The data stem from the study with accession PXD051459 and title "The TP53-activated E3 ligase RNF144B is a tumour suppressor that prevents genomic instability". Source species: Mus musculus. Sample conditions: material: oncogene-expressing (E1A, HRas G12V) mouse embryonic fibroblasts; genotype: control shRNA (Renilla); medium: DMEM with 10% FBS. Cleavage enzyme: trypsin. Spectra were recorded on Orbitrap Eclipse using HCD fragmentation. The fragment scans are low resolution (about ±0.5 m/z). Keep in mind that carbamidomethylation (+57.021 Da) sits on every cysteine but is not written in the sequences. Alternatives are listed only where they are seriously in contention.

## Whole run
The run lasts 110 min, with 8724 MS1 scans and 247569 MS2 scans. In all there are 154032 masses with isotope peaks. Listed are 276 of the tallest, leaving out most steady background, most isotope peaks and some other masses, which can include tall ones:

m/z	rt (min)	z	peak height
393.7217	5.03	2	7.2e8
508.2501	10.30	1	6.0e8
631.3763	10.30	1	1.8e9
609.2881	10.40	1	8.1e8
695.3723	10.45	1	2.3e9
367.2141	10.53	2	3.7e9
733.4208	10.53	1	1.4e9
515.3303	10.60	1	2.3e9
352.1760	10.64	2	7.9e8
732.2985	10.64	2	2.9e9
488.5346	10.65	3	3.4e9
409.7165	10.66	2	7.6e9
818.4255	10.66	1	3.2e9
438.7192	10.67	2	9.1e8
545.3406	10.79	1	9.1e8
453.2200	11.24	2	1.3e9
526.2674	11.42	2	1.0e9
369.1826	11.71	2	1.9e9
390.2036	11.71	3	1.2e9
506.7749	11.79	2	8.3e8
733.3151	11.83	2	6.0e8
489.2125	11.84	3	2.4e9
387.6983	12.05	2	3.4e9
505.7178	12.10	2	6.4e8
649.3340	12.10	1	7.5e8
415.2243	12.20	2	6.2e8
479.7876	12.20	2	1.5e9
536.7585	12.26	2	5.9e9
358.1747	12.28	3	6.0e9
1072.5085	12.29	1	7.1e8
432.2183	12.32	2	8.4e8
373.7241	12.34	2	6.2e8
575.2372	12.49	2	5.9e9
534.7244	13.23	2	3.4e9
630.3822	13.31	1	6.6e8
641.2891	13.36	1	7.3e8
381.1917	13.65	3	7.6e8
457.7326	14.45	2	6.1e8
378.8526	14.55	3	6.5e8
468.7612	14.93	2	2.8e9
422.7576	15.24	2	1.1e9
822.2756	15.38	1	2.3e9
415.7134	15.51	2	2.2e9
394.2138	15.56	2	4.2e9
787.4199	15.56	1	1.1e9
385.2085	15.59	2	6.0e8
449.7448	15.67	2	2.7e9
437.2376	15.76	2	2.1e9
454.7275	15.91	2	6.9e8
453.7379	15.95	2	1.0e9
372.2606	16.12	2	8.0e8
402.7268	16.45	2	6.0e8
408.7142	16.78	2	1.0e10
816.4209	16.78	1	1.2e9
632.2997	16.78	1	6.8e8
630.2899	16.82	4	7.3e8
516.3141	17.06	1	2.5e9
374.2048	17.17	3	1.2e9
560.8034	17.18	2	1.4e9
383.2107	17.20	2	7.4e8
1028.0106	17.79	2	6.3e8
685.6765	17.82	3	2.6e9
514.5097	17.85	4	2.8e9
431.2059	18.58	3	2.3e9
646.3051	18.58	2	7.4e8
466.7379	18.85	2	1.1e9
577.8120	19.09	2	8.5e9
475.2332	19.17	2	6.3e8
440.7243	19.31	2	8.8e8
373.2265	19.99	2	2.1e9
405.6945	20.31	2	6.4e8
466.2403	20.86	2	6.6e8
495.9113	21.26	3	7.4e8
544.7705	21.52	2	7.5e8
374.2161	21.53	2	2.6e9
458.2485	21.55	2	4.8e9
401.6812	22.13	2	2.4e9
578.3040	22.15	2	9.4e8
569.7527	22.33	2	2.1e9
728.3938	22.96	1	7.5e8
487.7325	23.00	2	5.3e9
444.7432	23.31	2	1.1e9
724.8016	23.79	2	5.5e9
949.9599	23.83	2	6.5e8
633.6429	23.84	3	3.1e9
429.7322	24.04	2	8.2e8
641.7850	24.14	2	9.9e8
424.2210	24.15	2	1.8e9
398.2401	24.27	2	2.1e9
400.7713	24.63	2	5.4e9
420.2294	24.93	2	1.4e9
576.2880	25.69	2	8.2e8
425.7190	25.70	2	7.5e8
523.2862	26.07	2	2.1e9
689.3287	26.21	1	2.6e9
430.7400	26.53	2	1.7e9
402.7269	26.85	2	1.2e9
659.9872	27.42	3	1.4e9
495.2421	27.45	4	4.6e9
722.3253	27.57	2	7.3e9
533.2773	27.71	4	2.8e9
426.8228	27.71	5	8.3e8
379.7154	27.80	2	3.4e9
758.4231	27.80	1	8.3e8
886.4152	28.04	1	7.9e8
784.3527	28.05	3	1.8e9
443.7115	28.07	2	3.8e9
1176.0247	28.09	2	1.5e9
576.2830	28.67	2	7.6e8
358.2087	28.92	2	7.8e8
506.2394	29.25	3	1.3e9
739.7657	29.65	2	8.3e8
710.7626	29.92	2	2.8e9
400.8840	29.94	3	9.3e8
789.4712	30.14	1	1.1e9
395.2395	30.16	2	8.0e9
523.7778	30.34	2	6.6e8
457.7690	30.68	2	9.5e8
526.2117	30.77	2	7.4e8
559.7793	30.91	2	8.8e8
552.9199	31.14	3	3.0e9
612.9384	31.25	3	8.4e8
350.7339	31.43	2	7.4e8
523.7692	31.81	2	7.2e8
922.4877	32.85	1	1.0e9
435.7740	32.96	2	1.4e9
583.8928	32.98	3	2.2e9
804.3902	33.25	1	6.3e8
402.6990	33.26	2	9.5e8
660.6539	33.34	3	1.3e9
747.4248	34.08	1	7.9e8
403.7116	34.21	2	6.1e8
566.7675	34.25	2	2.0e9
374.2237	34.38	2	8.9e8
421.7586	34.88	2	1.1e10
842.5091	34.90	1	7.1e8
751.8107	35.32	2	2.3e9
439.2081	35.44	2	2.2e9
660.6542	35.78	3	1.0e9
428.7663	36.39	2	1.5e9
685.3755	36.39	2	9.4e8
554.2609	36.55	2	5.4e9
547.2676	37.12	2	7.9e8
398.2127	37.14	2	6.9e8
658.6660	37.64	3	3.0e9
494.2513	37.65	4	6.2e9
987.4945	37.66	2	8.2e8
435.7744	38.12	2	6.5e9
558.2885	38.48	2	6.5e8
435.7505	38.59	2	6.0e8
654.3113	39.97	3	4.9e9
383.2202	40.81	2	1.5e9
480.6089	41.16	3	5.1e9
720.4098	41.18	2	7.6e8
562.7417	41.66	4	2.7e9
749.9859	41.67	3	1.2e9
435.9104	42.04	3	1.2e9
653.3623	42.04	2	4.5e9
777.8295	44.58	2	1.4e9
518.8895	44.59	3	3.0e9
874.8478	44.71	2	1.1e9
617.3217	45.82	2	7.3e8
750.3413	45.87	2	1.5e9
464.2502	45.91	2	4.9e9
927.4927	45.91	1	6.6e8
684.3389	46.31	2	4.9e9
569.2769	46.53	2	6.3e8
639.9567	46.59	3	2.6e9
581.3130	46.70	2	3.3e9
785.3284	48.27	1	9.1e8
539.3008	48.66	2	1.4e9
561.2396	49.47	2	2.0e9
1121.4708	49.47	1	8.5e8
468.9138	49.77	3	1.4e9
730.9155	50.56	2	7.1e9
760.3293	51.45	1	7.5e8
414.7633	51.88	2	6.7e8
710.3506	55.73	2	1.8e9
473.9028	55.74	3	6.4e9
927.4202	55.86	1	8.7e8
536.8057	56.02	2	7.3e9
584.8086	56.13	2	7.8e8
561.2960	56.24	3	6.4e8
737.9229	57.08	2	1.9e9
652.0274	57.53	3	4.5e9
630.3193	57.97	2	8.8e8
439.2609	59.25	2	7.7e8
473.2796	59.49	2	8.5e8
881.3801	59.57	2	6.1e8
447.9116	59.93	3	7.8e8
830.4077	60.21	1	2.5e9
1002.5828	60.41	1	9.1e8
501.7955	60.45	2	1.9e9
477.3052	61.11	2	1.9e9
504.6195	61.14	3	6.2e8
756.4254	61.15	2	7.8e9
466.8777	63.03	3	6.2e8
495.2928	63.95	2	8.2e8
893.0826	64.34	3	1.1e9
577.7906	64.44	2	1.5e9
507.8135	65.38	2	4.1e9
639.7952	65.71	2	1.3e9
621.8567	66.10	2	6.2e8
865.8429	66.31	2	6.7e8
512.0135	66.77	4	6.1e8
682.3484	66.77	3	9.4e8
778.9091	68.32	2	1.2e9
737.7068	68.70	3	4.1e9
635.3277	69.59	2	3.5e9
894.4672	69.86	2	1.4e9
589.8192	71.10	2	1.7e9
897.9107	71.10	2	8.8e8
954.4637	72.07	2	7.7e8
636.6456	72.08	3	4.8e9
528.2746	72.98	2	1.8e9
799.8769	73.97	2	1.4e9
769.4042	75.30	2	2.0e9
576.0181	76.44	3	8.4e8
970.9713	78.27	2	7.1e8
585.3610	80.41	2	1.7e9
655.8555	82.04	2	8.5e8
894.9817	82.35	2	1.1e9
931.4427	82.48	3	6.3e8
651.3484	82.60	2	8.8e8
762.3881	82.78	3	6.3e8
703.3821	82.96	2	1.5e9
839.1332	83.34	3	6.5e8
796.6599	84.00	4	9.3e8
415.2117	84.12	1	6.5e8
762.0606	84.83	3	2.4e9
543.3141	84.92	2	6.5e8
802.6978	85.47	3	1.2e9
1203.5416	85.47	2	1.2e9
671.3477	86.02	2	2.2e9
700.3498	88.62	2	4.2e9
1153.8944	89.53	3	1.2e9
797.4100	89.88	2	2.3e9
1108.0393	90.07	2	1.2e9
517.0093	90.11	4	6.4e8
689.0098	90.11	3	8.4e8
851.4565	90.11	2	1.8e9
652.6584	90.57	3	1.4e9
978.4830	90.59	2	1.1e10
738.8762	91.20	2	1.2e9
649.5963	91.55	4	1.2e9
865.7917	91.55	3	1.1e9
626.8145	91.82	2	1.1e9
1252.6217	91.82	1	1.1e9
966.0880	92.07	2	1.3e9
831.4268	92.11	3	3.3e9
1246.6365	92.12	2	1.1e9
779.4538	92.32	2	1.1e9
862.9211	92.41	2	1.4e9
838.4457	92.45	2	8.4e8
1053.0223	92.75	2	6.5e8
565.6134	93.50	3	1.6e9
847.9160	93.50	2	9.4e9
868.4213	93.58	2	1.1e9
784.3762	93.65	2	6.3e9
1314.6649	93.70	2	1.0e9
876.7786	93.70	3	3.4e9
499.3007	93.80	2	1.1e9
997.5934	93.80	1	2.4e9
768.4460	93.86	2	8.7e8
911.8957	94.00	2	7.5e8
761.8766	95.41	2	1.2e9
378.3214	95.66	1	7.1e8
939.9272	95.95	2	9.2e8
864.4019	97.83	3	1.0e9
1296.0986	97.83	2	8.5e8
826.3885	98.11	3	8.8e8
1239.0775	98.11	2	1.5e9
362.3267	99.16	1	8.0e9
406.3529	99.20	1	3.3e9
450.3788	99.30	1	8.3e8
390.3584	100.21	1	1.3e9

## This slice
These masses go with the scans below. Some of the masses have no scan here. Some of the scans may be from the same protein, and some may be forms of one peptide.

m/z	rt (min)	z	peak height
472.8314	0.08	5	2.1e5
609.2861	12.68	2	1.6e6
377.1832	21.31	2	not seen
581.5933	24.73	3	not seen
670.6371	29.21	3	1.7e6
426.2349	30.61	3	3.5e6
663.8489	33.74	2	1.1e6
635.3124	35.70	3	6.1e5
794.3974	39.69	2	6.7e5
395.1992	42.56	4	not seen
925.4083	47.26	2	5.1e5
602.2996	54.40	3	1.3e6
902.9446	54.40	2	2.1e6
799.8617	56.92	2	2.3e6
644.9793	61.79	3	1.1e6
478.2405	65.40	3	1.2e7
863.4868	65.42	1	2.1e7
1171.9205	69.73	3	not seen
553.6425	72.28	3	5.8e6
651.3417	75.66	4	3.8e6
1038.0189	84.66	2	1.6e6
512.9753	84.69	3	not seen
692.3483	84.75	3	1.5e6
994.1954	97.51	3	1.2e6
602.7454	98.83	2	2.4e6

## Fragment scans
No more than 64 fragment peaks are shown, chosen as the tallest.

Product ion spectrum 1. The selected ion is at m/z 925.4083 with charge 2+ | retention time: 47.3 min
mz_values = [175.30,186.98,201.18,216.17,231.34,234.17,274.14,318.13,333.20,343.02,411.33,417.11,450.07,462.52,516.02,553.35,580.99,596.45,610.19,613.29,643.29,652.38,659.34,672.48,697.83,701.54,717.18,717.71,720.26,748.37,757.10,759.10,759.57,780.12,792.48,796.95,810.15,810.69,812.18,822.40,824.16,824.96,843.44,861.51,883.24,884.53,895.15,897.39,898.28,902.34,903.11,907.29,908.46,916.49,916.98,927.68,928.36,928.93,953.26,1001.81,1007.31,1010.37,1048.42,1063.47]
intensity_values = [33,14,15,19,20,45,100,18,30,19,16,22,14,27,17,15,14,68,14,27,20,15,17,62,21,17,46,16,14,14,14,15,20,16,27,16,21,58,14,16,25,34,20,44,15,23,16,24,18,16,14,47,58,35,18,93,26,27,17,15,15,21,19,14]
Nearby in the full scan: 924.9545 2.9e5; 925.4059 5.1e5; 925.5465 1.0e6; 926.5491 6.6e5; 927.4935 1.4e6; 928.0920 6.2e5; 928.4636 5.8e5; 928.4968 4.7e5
Peak assignments: 234.17: y2; 333.20: y3; 462.52: y4; 672.48: y6; 902.34: y8; 516.02: y9²⁺; 717.18: y14²⁺; 810.69: y15²⁺; 417.11: b3; 1063.47: b10; 216.17: y2-H2O; 916.49: precursor-H2O²⁺
ID: DDWSGSDGKDDPIEVSK
Confidence in the match: 0.99
Alternative assignments: none found
Protein: Nuclear pore complex protein Nup133 (Nup133, Q8R0G9)

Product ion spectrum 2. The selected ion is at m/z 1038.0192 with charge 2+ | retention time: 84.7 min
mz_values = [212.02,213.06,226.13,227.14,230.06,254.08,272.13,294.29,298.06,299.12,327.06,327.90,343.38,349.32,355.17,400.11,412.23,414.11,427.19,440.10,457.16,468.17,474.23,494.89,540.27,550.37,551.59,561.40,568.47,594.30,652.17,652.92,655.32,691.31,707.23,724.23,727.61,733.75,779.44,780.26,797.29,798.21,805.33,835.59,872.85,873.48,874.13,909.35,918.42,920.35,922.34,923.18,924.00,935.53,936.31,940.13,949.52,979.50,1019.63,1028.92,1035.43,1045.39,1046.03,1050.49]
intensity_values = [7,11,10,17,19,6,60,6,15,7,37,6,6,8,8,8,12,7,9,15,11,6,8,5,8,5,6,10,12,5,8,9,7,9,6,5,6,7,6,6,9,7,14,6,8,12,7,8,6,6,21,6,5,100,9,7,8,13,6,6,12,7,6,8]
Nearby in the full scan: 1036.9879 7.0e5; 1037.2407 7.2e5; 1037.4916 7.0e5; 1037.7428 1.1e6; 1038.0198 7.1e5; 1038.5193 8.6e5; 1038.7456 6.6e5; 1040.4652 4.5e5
Peak assignments: 474.23: y4; 805.33: y7; 920.35: y8; 1035.43: y9; 400.11: b4; 457.16: y4-NH3; 797.29: b8-NH3; 272.13: y2 or b3
ID: AVTQISVDLIDDYPASDPR
Confidence in the match: 0.90
Alternative assignments: none found
Protein: Nuclear pore complex protein Nup133 (Nup133, Q8R0G9)

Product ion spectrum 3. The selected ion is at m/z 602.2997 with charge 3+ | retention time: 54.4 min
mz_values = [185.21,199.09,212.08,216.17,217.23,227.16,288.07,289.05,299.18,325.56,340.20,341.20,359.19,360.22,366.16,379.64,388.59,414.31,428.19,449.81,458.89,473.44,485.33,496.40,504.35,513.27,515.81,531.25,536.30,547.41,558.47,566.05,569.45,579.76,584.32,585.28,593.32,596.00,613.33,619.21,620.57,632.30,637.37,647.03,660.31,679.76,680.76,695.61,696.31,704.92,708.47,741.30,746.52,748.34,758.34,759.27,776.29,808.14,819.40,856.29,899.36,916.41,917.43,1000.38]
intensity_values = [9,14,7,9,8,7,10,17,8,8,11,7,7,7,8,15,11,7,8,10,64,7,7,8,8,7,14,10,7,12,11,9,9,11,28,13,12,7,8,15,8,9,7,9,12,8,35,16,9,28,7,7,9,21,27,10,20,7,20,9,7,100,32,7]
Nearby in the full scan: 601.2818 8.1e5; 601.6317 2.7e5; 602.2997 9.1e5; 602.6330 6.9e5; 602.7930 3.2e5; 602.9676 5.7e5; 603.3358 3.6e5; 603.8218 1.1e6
Peak assignments: 289.05: y2; 619.21: y5; 748.34: y6; 819.40: y7; 916.41: y8; 458.89: y8²⁺; 566.05: y10²⁺; 547.41: b5; 776.29: b7; 899.36: y8-NH3; 288.07: b3-H2O; 758.34: b7-H2O; 759.27: b7-H2O+i; 917.43: y8+i
ID: FSALQQTLPAENTDNR
Confidence in the match: 0.99
Alternative assignments: none found
Protein: Eukaryotic translation initiation factor 4 gamma 1 (Eif4g1, Q6NZJ6)

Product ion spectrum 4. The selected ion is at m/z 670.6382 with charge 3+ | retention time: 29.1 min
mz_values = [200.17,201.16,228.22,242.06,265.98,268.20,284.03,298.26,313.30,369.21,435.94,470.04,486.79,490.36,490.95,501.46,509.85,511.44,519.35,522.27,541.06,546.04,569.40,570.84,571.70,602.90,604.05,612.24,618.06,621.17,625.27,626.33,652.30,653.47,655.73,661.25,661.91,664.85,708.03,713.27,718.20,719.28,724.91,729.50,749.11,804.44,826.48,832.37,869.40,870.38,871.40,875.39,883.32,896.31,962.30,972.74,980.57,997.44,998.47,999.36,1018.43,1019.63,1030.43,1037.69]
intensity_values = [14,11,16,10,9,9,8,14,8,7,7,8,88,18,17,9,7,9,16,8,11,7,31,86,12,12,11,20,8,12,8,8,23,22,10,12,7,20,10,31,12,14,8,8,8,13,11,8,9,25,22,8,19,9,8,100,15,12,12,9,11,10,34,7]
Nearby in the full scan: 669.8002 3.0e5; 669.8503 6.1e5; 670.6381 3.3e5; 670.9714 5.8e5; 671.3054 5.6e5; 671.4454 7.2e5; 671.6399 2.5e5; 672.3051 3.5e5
Peak assignments: 284.03: y2; 541.06: y4; 612.24: y5; 713.27: y6; 826.48: y7; 883.32: y8; 980.57: y9; 490.95: y9²⁺; 1037.69: y10; 519.35: y10²⁺; 268.20: b2; 470.04: b4; 569.40: b5; 729.50: b6; 1030.43: b9; 664.85: precursor-H2O³⁺
ID: (-17.03)-QRSDVCEDGPGLTAEQHK
Confidence in the match: 0.99
Alternative assignments: none found
Protein: tRNA N(3)-cytidine methyltransferase METTL2 (Mettl2, Q8BMK1)

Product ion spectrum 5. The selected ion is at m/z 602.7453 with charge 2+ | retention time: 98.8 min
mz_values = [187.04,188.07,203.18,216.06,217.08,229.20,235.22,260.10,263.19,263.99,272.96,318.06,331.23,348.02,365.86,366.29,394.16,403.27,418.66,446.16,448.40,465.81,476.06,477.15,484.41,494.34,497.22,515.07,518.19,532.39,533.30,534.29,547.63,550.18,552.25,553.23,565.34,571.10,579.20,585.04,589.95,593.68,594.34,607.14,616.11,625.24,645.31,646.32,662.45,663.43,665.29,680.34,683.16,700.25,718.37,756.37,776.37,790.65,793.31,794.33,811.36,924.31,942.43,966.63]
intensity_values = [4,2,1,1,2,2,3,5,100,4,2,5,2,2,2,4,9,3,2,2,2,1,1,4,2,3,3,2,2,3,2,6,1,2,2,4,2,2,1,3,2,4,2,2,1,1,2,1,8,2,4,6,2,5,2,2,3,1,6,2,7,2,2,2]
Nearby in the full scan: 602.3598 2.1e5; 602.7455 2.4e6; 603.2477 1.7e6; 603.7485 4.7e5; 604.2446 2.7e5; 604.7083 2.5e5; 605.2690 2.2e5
Peak assignments: 263.19: y2; 394.16: y3; 187.04: b2; 318.06: b3; 446.16: b4; 680.34: b6; 811.36: b7; 793.31: b7-H2O
ID: DAMQSFMMPF
Confidence in the match: 0.99
Alternative assignments: none found
Protein: WW domain-binding protein 2 (Wbp2, P97765)

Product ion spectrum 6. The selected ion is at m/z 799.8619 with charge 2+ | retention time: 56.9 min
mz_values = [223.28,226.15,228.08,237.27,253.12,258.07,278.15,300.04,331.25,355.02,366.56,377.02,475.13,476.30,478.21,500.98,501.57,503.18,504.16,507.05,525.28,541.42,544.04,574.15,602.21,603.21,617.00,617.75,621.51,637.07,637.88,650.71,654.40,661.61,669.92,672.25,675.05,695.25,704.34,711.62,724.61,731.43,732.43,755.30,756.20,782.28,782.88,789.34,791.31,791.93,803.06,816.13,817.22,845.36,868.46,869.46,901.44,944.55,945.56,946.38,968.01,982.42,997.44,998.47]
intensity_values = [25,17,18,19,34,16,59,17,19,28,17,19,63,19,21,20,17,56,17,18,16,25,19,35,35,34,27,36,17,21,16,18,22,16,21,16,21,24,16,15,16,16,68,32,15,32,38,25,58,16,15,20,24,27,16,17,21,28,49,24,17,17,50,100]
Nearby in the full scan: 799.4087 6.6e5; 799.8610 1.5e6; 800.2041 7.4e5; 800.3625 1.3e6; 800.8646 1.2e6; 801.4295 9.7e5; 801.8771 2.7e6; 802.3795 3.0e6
Peak assignments: 278.15: y2; 654.40: y5; 755.30: y6; 868.46: y7; 997.44: y8; 617.75: y10²⁺; 675.05: y11²⁺; 503.18: b4; 602.21: b5; 731.43: b6; 945.56: b8; 475.13: a4; 791.31: precursor-H2O²⁺; 504.16: b4+i; 756.20: y6+i; 946.38: b8+i
ID: SYDHVELTFNDMK
Confidence in the match: 0.99
Alternative assignments: none found
Protein: WW domain-binding protein 2 (Wbp2, P97765)

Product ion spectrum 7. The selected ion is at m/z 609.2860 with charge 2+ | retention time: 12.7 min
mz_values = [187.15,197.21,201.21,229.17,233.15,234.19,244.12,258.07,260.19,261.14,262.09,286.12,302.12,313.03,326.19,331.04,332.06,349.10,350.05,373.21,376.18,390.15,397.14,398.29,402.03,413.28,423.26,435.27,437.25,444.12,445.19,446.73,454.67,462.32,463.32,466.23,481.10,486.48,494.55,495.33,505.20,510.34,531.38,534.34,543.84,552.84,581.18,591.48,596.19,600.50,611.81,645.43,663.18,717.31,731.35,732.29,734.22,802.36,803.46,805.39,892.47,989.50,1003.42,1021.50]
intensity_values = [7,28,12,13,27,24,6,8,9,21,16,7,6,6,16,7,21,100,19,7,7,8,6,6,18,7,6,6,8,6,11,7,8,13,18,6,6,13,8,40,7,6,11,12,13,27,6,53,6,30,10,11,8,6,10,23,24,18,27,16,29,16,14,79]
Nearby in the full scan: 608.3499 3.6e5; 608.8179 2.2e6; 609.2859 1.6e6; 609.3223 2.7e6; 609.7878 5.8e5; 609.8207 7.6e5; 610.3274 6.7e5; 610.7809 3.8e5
Peak assignments: 261.14: y3; 534.34: y6; 663.18: y7; 734.22: y8; 805.39: y9; 892.47: y10; 446.73: y10²⁺; 1021.50: y11; 197.21: b2; 326.19: b3; 413.28: b4; 187.15: y2-NH3; 244.12: y3-NH3; 717.31: y8-NH3; 1003.42: y11-H2O; 466.23: b5-H2O; 332.06: y4 or y7²⁺; 600.50: precursor-H2O²⁺
ID: PVESAAESDAGGK
Confidence in the match: 0.99
Alternative assignments: none found
Protein: Solute carrier family 38 member 10 (Slc38a10, Q5I012)

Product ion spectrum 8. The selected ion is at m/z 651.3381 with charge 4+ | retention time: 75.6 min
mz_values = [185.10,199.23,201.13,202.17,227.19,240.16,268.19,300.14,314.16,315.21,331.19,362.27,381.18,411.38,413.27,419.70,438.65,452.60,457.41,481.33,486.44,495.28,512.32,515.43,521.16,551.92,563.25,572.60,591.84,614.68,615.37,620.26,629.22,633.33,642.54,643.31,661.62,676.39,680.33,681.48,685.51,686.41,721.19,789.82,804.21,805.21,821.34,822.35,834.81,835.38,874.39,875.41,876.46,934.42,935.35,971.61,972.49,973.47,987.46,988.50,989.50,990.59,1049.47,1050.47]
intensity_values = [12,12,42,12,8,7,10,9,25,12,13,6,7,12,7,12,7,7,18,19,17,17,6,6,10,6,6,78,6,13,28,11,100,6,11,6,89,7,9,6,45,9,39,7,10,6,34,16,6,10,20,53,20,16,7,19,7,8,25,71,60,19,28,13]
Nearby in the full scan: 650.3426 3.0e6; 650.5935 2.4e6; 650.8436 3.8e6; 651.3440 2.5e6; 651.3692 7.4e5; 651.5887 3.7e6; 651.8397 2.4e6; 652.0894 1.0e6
Peak assignments: 362.27: y3; 331.19: y6²⁺; 821.34: y7; 411.38: y7²⁺; 934.42: y8; 1049.47: y9; 381.18: b4; 438.65: b9²⁺; 495.28: b10²⁺; 572.60: b12²⁺; 629.22: b13²⁺; 419.70: b13³⁺; 685.51: b14²⁺; 457.41: b14³⁺; 721.19: b15²⁺; 835.38: b17²⁺; 676.39: b14-H2O²⁺; 971.61: b19²⁺ or b10-H2O; 822.35: y7+i; 935.35: y8+i; 1050.47: y9+i
ID: SHVGLHSASIPGILALDLCPSDTNK
Confidence in the match: 0.99
Alternative assignments: none found
Protein: Pre-mRNA-processing factor 19 (Prpf19, Q99KP6)

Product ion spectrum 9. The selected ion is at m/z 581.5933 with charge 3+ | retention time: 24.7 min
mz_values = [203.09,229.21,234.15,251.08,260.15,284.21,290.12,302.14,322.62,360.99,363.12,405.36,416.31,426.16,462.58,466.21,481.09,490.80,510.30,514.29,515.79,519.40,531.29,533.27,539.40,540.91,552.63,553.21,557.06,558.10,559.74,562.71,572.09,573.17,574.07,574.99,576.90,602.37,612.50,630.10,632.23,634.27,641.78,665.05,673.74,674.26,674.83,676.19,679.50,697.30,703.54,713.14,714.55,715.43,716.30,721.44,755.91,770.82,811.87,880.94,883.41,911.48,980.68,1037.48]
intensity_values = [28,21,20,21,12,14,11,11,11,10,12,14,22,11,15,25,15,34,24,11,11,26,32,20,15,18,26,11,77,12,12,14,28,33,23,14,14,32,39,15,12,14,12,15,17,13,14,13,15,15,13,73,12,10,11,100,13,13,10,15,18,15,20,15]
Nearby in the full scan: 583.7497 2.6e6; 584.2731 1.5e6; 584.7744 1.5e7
Against scan 4, this peptide measures about 267.13 Da lighter. Shared peaks include that scan's y2, y5, y6, y8, y9²⁺, y10 and y10²⁺. Moved by the same mass: that scan's b4 to 203.09 (b2 here), b5 to 302.14 (b3 here).
Peak assignments: 284.21: y2; 612.50: y5; 713.14: y6; 883.41: y8; 490.80: y9²⁺; 1037.48: y10; 519.40: y10²⁺; 576.90: y11²⁺; 721.44: y13²⁺; 770.82: y14²⁺; 203.09: b2; 302.14: b3; 515.79: b10²⁺; 573.17: b5-H2O; 557.06: b11-H2O²⁺
ID: SDVCEDGPGLTAEQHK
Confidence in the match: 0.99
Alternative assignments: none found
Protein: tRNA N(3)-cytidine methyltransferase METTL2 (Mettl2, Q8BMK1)

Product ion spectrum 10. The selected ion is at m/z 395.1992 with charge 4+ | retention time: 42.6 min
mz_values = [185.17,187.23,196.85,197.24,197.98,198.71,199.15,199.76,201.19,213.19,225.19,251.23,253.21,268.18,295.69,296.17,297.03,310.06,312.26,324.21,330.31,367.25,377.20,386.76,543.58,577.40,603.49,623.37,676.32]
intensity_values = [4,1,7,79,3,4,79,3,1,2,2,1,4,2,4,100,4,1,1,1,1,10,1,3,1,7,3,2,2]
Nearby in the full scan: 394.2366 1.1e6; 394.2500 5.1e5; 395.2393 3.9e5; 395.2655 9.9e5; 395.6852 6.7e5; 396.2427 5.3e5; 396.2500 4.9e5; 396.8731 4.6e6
Peak assignments: 623.37: y5; 577.40: b10²⁺
ID: MEEDSIHLPTHLR
Confidence in the match: 0.60
Alternative assignments: none found
Protein: Transcription factor ETV6 (Etv6, P97360), if the peptide is right

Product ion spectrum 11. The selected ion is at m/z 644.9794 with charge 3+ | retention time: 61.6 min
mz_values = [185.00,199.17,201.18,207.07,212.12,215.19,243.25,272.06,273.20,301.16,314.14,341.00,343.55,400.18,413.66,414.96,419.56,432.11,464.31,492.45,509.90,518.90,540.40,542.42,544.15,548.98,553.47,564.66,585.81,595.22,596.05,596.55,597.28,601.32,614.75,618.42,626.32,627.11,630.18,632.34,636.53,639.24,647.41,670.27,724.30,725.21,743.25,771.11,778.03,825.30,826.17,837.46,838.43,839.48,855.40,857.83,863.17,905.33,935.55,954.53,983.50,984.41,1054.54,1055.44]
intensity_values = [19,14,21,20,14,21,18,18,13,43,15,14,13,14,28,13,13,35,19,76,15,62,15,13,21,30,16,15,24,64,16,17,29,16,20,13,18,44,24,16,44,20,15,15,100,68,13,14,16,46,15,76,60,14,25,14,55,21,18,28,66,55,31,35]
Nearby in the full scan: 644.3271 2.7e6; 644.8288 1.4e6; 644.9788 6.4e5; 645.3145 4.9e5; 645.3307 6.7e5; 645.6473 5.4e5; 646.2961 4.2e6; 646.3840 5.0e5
Peak assignments: 272.06: y2; 432.11: y3; 595.22: y4; 724.30: y5; 837.46: y6; 626.32: b6; 983.50: b9; 492.45: b9²⁺; 548.98: b10²⁺; 670.27: b12²⁺; 639.24: precursor-H2O³⁺; 596.05: y4+i
ID: SGNRPNVEEILEYCPR
Confidence in the match: 0.99
Alternative assignments: none found
Protein: Receptor-interacting serine/threonine-protein kinase 1 (Ripk1, Q60855)

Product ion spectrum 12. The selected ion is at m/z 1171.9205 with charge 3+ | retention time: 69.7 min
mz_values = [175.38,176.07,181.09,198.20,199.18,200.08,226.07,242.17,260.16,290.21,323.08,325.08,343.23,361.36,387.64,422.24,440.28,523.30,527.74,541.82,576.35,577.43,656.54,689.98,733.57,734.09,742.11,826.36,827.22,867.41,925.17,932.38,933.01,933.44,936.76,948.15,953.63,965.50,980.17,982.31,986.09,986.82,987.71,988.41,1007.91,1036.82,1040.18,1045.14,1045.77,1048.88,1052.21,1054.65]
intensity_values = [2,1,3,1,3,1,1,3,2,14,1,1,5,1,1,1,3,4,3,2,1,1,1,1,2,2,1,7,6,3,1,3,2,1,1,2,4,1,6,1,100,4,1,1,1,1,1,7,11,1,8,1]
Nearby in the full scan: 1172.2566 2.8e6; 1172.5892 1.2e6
Peak assignments: 175.38: y1; 290.21: y2; 1045.14: y19²⁺; 953.63: y27³⁺; 986.09: y28³⁺; 1052.21: y30³⁺; 242.17: b3-H2O; 343.23: b4-H2O; 440.28: b5-H2O
ID: TASTPTPPQTGGSLEPQPN(+0.98)GESPQVAVIIRPDDR
Confidence in the match: 0.90
Alternative assignments: none found
Protein: Eukaryotic translation initiation factor 4 gamma 1 (Eif4g1, Q6NZJ6)

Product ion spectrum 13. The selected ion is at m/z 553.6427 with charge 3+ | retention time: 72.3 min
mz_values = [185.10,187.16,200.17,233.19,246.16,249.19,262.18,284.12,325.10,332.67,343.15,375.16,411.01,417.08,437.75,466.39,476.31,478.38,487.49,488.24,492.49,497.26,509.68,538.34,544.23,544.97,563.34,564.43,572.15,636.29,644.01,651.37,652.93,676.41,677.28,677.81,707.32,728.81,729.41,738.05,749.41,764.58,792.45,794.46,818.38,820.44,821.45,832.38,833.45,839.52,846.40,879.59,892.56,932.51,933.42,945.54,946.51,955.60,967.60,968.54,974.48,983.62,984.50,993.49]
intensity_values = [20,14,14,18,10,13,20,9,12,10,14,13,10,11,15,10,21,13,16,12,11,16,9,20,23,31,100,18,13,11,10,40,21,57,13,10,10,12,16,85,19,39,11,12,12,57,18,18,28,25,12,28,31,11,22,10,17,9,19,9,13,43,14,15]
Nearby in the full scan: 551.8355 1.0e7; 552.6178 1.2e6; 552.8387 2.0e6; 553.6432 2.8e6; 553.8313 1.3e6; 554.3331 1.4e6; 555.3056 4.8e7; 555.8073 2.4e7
Peak assignments: 262.18: y2; 476.31: y4; 563.34: y5; 676.41: y6; 839.52: y7; 967.60: y9; 652.93: y12²⁺; 738.05: y14²⁺; 794.46: y15²⁺; 185.10: b2; 749.41: b8; 820.44: b9; 411.01: b9²⁺; 983.62: b10; 375.16: b8²⁺ or y3; 492.49: b10²⁺ or y14³⁺; 564.43: y5+i; 677.28: y6+i; 968.54: y9+i; 984.50: b10+i
ID: ALLGHSLGAYISTLDK
Confidence in the match: 0.99
Alternative assignments: none found
Protein: Pyridoxal-dependent decarboxylase domain-containing protein 1 (Pdxdc1, Q99K01)

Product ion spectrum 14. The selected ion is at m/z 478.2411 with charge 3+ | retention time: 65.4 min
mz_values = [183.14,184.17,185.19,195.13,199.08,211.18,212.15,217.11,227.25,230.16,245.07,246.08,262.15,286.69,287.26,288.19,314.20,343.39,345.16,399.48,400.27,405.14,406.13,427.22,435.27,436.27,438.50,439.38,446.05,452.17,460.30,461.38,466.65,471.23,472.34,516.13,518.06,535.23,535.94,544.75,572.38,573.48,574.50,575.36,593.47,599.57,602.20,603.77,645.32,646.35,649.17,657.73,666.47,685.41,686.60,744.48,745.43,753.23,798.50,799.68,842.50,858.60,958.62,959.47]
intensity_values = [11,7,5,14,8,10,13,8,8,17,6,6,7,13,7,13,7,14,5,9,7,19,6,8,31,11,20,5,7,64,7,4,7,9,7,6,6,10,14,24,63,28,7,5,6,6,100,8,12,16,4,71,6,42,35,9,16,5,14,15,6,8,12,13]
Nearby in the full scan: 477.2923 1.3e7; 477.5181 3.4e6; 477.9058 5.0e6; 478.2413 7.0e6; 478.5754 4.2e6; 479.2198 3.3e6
Peak assignments: 288.19: y2; 435.27: y3; 572.38: y4; 286.69: y4²⁺; 685.41: y5; 343.39: y5²⁺; 798.50: y6; 958.62: y7; 544.75: y8²⁺; 602.20: y9²⁺; 230.16: b2; 345.16: b3; 212.15: b2-H2O; 436.27: y3+i; 573.48: y4+i
ID: TQDECILHFLR at M+1
Confidence in the match: 0.90
Alternative assignments: none found
Protein: SWI/SNF complex subunit SMARCC1 (Smarcc1, P97496) (or a close relative)

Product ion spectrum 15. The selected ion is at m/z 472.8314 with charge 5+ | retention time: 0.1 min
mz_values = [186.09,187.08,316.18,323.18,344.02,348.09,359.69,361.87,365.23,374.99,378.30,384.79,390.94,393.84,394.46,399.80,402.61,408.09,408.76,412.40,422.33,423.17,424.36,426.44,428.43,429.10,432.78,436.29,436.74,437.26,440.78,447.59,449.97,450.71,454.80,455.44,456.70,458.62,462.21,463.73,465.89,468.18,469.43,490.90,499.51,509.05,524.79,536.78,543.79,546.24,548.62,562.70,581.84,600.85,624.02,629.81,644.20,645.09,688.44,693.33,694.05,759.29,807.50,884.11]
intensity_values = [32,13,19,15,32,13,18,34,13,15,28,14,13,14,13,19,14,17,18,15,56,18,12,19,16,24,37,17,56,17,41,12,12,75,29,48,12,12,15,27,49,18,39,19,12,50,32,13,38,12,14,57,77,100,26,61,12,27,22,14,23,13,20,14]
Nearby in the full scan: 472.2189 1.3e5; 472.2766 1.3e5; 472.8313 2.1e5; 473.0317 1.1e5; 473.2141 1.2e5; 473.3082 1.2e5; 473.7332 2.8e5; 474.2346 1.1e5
Peak assignments: none
ID: none found

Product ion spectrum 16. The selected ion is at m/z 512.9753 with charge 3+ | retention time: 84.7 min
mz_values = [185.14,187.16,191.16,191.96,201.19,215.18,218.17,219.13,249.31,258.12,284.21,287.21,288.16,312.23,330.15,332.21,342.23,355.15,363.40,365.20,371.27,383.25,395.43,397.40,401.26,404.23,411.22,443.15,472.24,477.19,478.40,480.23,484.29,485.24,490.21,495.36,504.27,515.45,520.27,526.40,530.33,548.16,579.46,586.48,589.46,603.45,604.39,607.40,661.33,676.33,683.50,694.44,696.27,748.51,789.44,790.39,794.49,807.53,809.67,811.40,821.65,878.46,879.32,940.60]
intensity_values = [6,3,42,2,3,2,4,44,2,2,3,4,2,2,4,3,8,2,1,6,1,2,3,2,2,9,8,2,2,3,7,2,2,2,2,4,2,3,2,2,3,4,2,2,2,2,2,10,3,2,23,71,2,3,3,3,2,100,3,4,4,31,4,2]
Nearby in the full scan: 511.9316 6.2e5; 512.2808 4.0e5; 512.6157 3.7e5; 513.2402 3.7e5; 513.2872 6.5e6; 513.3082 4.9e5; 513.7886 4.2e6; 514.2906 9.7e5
Peak assignments: 401.26: y3; 515.45: y4; 586.48: y5; 683.50: y6; 811.40: y7; 940.60: y8; 185.14: b2; 284.21: b3
ID: ALVVTLEQPANLLR
Confidence in the match: 0.90
Alternative assignments: none found
Protein: Eukaryotic translation initiation factor 4 gamma 1 (Eif4g1, Q6NZJ6)

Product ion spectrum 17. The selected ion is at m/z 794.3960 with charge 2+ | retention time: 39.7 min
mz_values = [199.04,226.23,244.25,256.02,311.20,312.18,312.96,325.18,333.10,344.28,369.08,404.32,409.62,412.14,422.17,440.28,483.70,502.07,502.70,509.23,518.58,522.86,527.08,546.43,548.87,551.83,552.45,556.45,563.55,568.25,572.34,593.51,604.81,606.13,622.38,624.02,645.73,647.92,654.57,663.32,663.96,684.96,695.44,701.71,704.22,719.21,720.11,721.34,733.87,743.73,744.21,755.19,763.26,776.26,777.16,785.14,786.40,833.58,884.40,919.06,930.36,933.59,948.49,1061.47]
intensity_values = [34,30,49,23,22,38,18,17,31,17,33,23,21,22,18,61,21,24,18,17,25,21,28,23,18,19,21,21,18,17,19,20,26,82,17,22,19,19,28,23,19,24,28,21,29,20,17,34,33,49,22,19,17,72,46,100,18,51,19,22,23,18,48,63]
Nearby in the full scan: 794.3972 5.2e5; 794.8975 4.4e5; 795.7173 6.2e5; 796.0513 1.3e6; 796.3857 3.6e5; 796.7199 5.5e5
Peak assignments: 244.25: y2; 704.22: y7; 833.58: y8; 948.49: y9; 1061.47: y10; 695.44: y14²⁺; 743.73: y15²⁺; 199.04: b2; 312.18: b3; 369.08: b4; 440.28: b5; 527.08: b6; 755.19: b8; 884.40: b9; 226.23: y2-H2O; 930.36: y9-H2O; 422.17: b5-H2O; 509.23: b6-H2O; 622.38: b7-H2O; 412.14: a5; 785.14: precursor-H2O²⁺
ID: TPLGASLDEQSSGTPK
Confidence in the match: 0.99
Alternative assignments: none found
Protein: Protein ITPRID2 (Itprid2, Q922B9)

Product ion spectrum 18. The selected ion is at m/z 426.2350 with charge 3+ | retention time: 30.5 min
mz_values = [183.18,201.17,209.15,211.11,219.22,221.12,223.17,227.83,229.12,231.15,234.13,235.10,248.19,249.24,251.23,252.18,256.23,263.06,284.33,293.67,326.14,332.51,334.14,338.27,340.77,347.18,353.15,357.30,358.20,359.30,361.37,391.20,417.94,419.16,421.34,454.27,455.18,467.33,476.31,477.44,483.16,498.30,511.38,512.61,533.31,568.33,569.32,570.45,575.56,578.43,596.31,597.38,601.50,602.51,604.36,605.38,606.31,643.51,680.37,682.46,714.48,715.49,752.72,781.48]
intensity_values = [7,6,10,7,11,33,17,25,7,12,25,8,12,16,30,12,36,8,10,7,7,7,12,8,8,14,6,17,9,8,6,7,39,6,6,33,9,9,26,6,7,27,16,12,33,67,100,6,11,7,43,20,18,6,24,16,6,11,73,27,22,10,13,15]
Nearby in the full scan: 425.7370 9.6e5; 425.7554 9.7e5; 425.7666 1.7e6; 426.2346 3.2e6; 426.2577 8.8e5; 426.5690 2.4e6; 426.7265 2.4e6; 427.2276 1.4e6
Peak assignments: 357.30: y3; 454.27: y4; 227.83: y4²⁺; 511.38: y5; 256.23: y5²⁺; 568.33: y6; 251.23: b2; 338.27: b3; 467.33: b4; 596.31: b5; 223.17: a2; 234.13: b4²⁺ or b2-NH3; 455.18: y4+i; 597.38: b5+i
ID: LHSEELGGPPLK
Confidence in the match: 0.99
Alternative assignments: none found
Protein: NGFI-A-binding protein 2 (Nab2, Q61127)

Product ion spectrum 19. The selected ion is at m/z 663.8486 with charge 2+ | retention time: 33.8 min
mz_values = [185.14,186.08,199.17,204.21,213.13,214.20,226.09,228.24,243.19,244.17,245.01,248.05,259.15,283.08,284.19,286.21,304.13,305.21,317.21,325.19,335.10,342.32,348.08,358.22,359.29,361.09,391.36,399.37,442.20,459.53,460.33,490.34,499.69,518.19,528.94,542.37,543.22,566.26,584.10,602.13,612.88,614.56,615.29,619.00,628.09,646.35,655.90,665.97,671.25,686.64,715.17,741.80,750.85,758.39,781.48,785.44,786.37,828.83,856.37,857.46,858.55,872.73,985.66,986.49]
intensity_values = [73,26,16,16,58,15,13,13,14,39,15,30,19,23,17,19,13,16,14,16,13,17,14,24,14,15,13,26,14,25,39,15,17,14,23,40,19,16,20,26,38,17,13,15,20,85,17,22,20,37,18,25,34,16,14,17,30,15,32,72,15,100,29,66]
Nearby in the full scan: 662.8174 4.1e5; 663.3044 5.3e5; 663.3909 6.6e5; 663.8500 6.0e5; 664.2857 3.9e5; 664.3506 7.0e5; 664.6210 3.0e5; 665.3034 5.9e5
Peak assignments: 244.17: y2; 671.25: y6; 785.44: y7; 856.37: y8; 985.66: y9; 614.56: y11²⁺; 213.13: b2; 342.32: b3; 542.37: b5; 226.09: y2-H2O; 185.14: a2
ID: VLEEANQAIN(+0.98)PK
Confidence in the match: 0.85
Alternative assignments: VLEEANQ(+0.98)AINPK, probability 0.10
Protein: Probable ATP-dependent RNA helicase DDX17 (Ddx17, Q501J6)

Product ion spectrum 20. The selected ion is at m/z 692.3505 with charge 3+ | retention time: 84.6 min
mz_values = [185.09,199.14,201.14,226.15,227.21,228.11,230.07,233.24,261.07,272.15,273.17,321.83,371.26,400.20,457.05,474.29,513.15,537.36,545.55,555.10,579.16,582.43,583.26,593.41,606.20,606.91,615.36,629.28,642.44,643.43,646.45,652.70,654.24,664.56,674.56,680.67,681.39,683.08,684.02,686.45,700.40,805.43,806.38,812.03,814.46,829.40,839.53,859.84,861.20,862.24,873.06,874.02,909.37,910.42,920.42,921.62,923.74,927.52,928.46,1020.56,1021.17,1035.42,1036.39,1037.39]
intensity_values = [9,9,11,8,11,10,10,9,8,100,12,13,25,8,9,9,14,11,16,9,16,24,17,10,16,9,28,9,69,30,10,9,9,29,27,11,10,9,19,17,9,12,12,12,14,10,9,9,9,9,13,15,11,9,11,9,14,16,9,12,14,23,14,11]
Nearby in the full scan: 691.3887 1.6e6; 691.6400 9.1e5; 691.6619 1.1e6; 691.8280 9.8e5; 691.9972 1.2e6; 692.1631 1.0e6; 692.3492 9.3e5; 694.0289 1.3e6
Same neutral mass as scan 2, at another charge and at about the same time. Recurring here: scan 2's b4, y4, y7, y8 and y9.
Peak assignments: 474.29: y4; 642.44: y6; 321.83: y6²⁺; 805.43: y7; 920.42: y8; 1035.42: y9; 400.20: b4; 814.46: b8; 927.52: b9; 681.39: b7-H2O; 272.15: y2 or b3; 686.45: precursor-H2O³⁺; 643.43: y6+i; 928.46: b9+i; 1036.39: y9+i
ID: AVTQISVDLIDDYPASDPR
Confidence in the match: 0.99
Alternative assignments: none found
Protein: Nuclear pore complex protein Nup133 (Nup133, Q8R0G9)

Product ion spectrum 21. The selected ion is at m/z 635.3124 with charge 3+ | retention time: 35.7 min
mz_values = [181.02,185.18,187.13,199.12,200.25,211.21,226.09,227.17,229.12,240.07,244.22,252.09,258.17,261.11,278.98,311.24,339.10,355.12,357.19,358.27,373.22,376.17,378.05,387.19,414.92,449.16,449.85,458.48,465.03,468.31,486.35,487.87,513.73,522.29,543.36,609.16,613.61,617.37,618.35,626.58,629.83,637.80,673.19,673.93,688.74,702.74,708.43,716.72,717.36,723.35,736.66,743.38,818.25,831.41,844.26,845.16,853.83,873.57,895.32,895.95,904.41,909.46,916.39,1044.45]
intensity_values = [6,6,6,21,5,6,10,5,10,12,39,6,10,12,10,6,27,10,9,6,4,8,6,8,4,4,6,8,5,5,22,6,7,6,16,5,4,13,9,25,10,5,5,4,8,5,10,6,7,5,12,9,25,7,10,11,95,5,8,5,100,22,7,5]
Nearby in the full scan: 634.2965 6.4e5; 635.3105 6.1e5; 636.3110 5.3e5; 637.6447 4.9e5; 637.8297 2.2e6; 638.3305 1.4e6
Peak assignments: 244.22: y2; 373.22: y3; 187.13: y3²⁺; 873.57: y8; 736.66: y13²⁺; 818.25: y14²⁺; 853.83: y15²⁺; 904.41: y16²⁺; 199.12: b2; 916.39: b8; 226.09: y2-H2O; 355.12: y3-H2O; 181.02: b2-H2O; 252.09: b3-H2O; 458.48: y12³⁺ or b8²⁺
ID: PTAYVRPMDGQESVEPK
Confidence in the match: 0.99
Alternative assignments: none found
Protein: AF4/FMR2 family member 4 (Aff4, Q9ESC8)

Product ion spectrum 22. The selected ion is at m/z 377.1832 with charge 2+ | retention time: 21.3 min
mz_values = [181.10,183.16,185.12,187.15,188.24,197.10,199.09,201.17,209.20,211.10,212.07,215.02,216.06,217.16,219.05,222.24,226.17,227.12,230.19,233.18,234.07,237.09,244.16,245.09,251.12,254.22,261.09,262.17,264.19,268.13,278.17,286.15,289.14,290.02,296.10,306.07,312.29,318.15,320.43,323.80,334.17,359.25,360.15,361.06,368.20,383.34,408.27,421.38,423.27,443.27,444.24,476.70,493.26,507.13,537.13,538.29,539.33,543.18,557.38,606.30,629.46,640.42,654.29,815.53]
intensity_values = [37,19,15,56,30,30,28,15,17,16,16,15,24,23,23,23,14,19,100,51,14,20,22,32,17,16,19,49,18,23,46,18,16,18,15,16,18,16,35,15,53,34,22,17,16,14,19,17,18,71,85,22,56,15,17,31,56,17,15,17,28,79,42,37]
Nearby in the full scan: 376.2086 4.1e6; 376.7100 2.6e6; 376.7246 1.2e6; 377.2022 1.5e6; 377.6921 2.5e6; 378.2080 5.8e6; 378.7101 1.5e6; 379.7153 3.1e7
Peak assignments: none
ID: unassigned

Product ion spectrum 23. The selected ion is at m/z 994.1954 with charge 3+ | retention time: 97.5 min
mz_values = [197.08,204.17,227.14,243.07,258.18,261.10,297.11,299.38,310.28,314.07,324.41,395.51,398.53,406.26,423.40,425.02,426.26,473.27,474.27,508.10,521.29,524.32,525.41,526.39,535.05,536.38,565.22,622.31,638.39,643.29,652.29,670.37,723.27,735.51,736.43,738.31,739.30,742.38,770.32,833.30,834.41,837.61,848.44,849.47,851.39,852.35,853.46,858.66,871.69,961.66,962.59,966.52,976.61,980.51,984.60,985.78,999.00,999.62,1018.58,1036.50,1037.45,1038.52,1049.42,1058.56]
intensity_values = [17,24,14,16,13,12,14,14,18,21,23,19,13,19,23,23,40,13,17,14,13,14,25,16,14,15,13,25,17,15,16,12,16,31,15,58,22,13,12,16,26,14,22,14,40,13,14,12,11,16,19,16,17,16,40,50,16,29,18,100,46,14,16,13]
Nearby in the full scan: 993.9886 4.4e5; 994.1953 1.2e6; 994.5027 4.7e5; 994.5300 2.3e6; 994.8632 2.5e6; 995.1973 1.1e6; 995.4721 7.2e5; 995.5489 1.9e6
Peak assignments: 204.17: y2; 406.26: y4; 521.29: y5; 261.10: y5²⁺; 738.31: y7; 851.39: y8; 426.26: y8²⁺; 1036.50: y10; 999.00: y19²⁺; 243.07: b2; 984.60: b9; 834.41: y8-NH3; 739.30: y7+i; 852.35: y8+i; 1037.45: y10+i
ID: IEAFTPLLVPAQEPVILLGQIGCDSN(+0.98)GK
Confidence in the match: 0.75
Alternative assignments: none found
Protein: DNA polymerase alpha subunit B (Pola2, P33611), if the peptide is right

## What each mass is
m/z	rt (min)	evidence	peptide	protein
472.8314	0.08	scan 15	unknown	-
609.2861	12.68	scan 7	PVESAAESDAGGK	Slc38a10
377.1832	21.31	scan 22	unknown	-
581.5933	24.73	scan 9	SDVCEDGPGLTAEQHK	Mettl2
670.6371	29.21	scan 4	(-17.03)-QRSDVCEDGPGLTAEQHK	Mettl2
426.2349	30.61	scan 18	LHSEELGGPPLK	Nab2
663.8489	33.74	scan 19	VLEEANQAIN(+0.98)PK (site uncertain)	Ddx17
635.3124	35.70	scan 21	PTAYVRPMDGQESVEPK	Aff4
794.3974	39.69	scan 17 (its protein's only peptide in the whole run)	TPLGASLDEQSSGTPK	Itprid2 (rests on one peptide)
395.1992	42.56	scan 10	MEEDSIHLPTHLR (uncertain)	Etv6, if the peptide is right
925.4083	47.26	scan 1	DDWSGSDGKDDPIEVSK	Nup133
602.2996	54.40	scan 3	FSALQQTLPAENTDNR	Eif4g1
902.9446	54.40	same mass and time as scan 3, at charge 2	FSALQQTLPAENTDNR	Eif4g1
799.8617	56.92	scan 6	SYDHVELTFNDMK	Wbp2
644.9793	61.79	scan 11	SGNRPNVEEILEYCPR	Ripk1
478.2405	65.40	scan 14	TQDECILHFLR at M+1	Smarcc1 (or a close relative)
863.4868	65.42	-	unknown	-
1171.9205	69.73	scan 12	TASTPTPPQTGGSLEPQPN(+0.98)GESPQVAVIIRPDDR	Eif4g1
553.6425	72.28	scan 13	ALLGHSLGAYISTLDK	Pdxdc1
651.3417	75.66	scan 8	SHVGLHSASIPGILALDLCPSDTNK	Prpf19
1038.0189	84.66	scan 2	AVTQISVDLIDDYPASDPR	Nup133
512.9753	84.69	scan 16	ALVVTLEQPANLLR	Eif4g1
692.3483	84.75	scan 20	AVTQISVDLIDDYPASDPR	Nup133
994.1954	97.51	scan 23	IEAFTPLLVPAQEPVILLGQIGCDSN(+0.98)GK (uncertain)	Pola2, if the peptide is right
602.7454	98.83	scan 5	DAMQSFMMPF	Wbp2

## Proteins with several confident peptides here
- Scans 1, 2 and 20: 2 peptides of Nuclear pore complex protein Nup133 (Nup133, Q8R0G9). These scans cover residues 559-577 and 1080-1096 of its 1155 residues.
- Scans 3, 12 and 16: 3 peptides of Eukaryotic translation initiation factor 4 gamma 1 (Eif4g1, Q6NZJ6). These scans cover residues 209-242, 1125-1140 and 1530-1543 of its 1600 residues.
- Scans 4 and 9: 2 peptides of tRNA N(3)-cytidine methyltransferase METTL2 (Mettl2, Q8BMK1). These scans cover residues 118-135 of its 389 residues.
- Scans 5 and 6: 2 peptides of WW domain-binding protein 2 (Wbp2, P97765). These scans cover residues 24-36 and 65-74 of its 261 residues.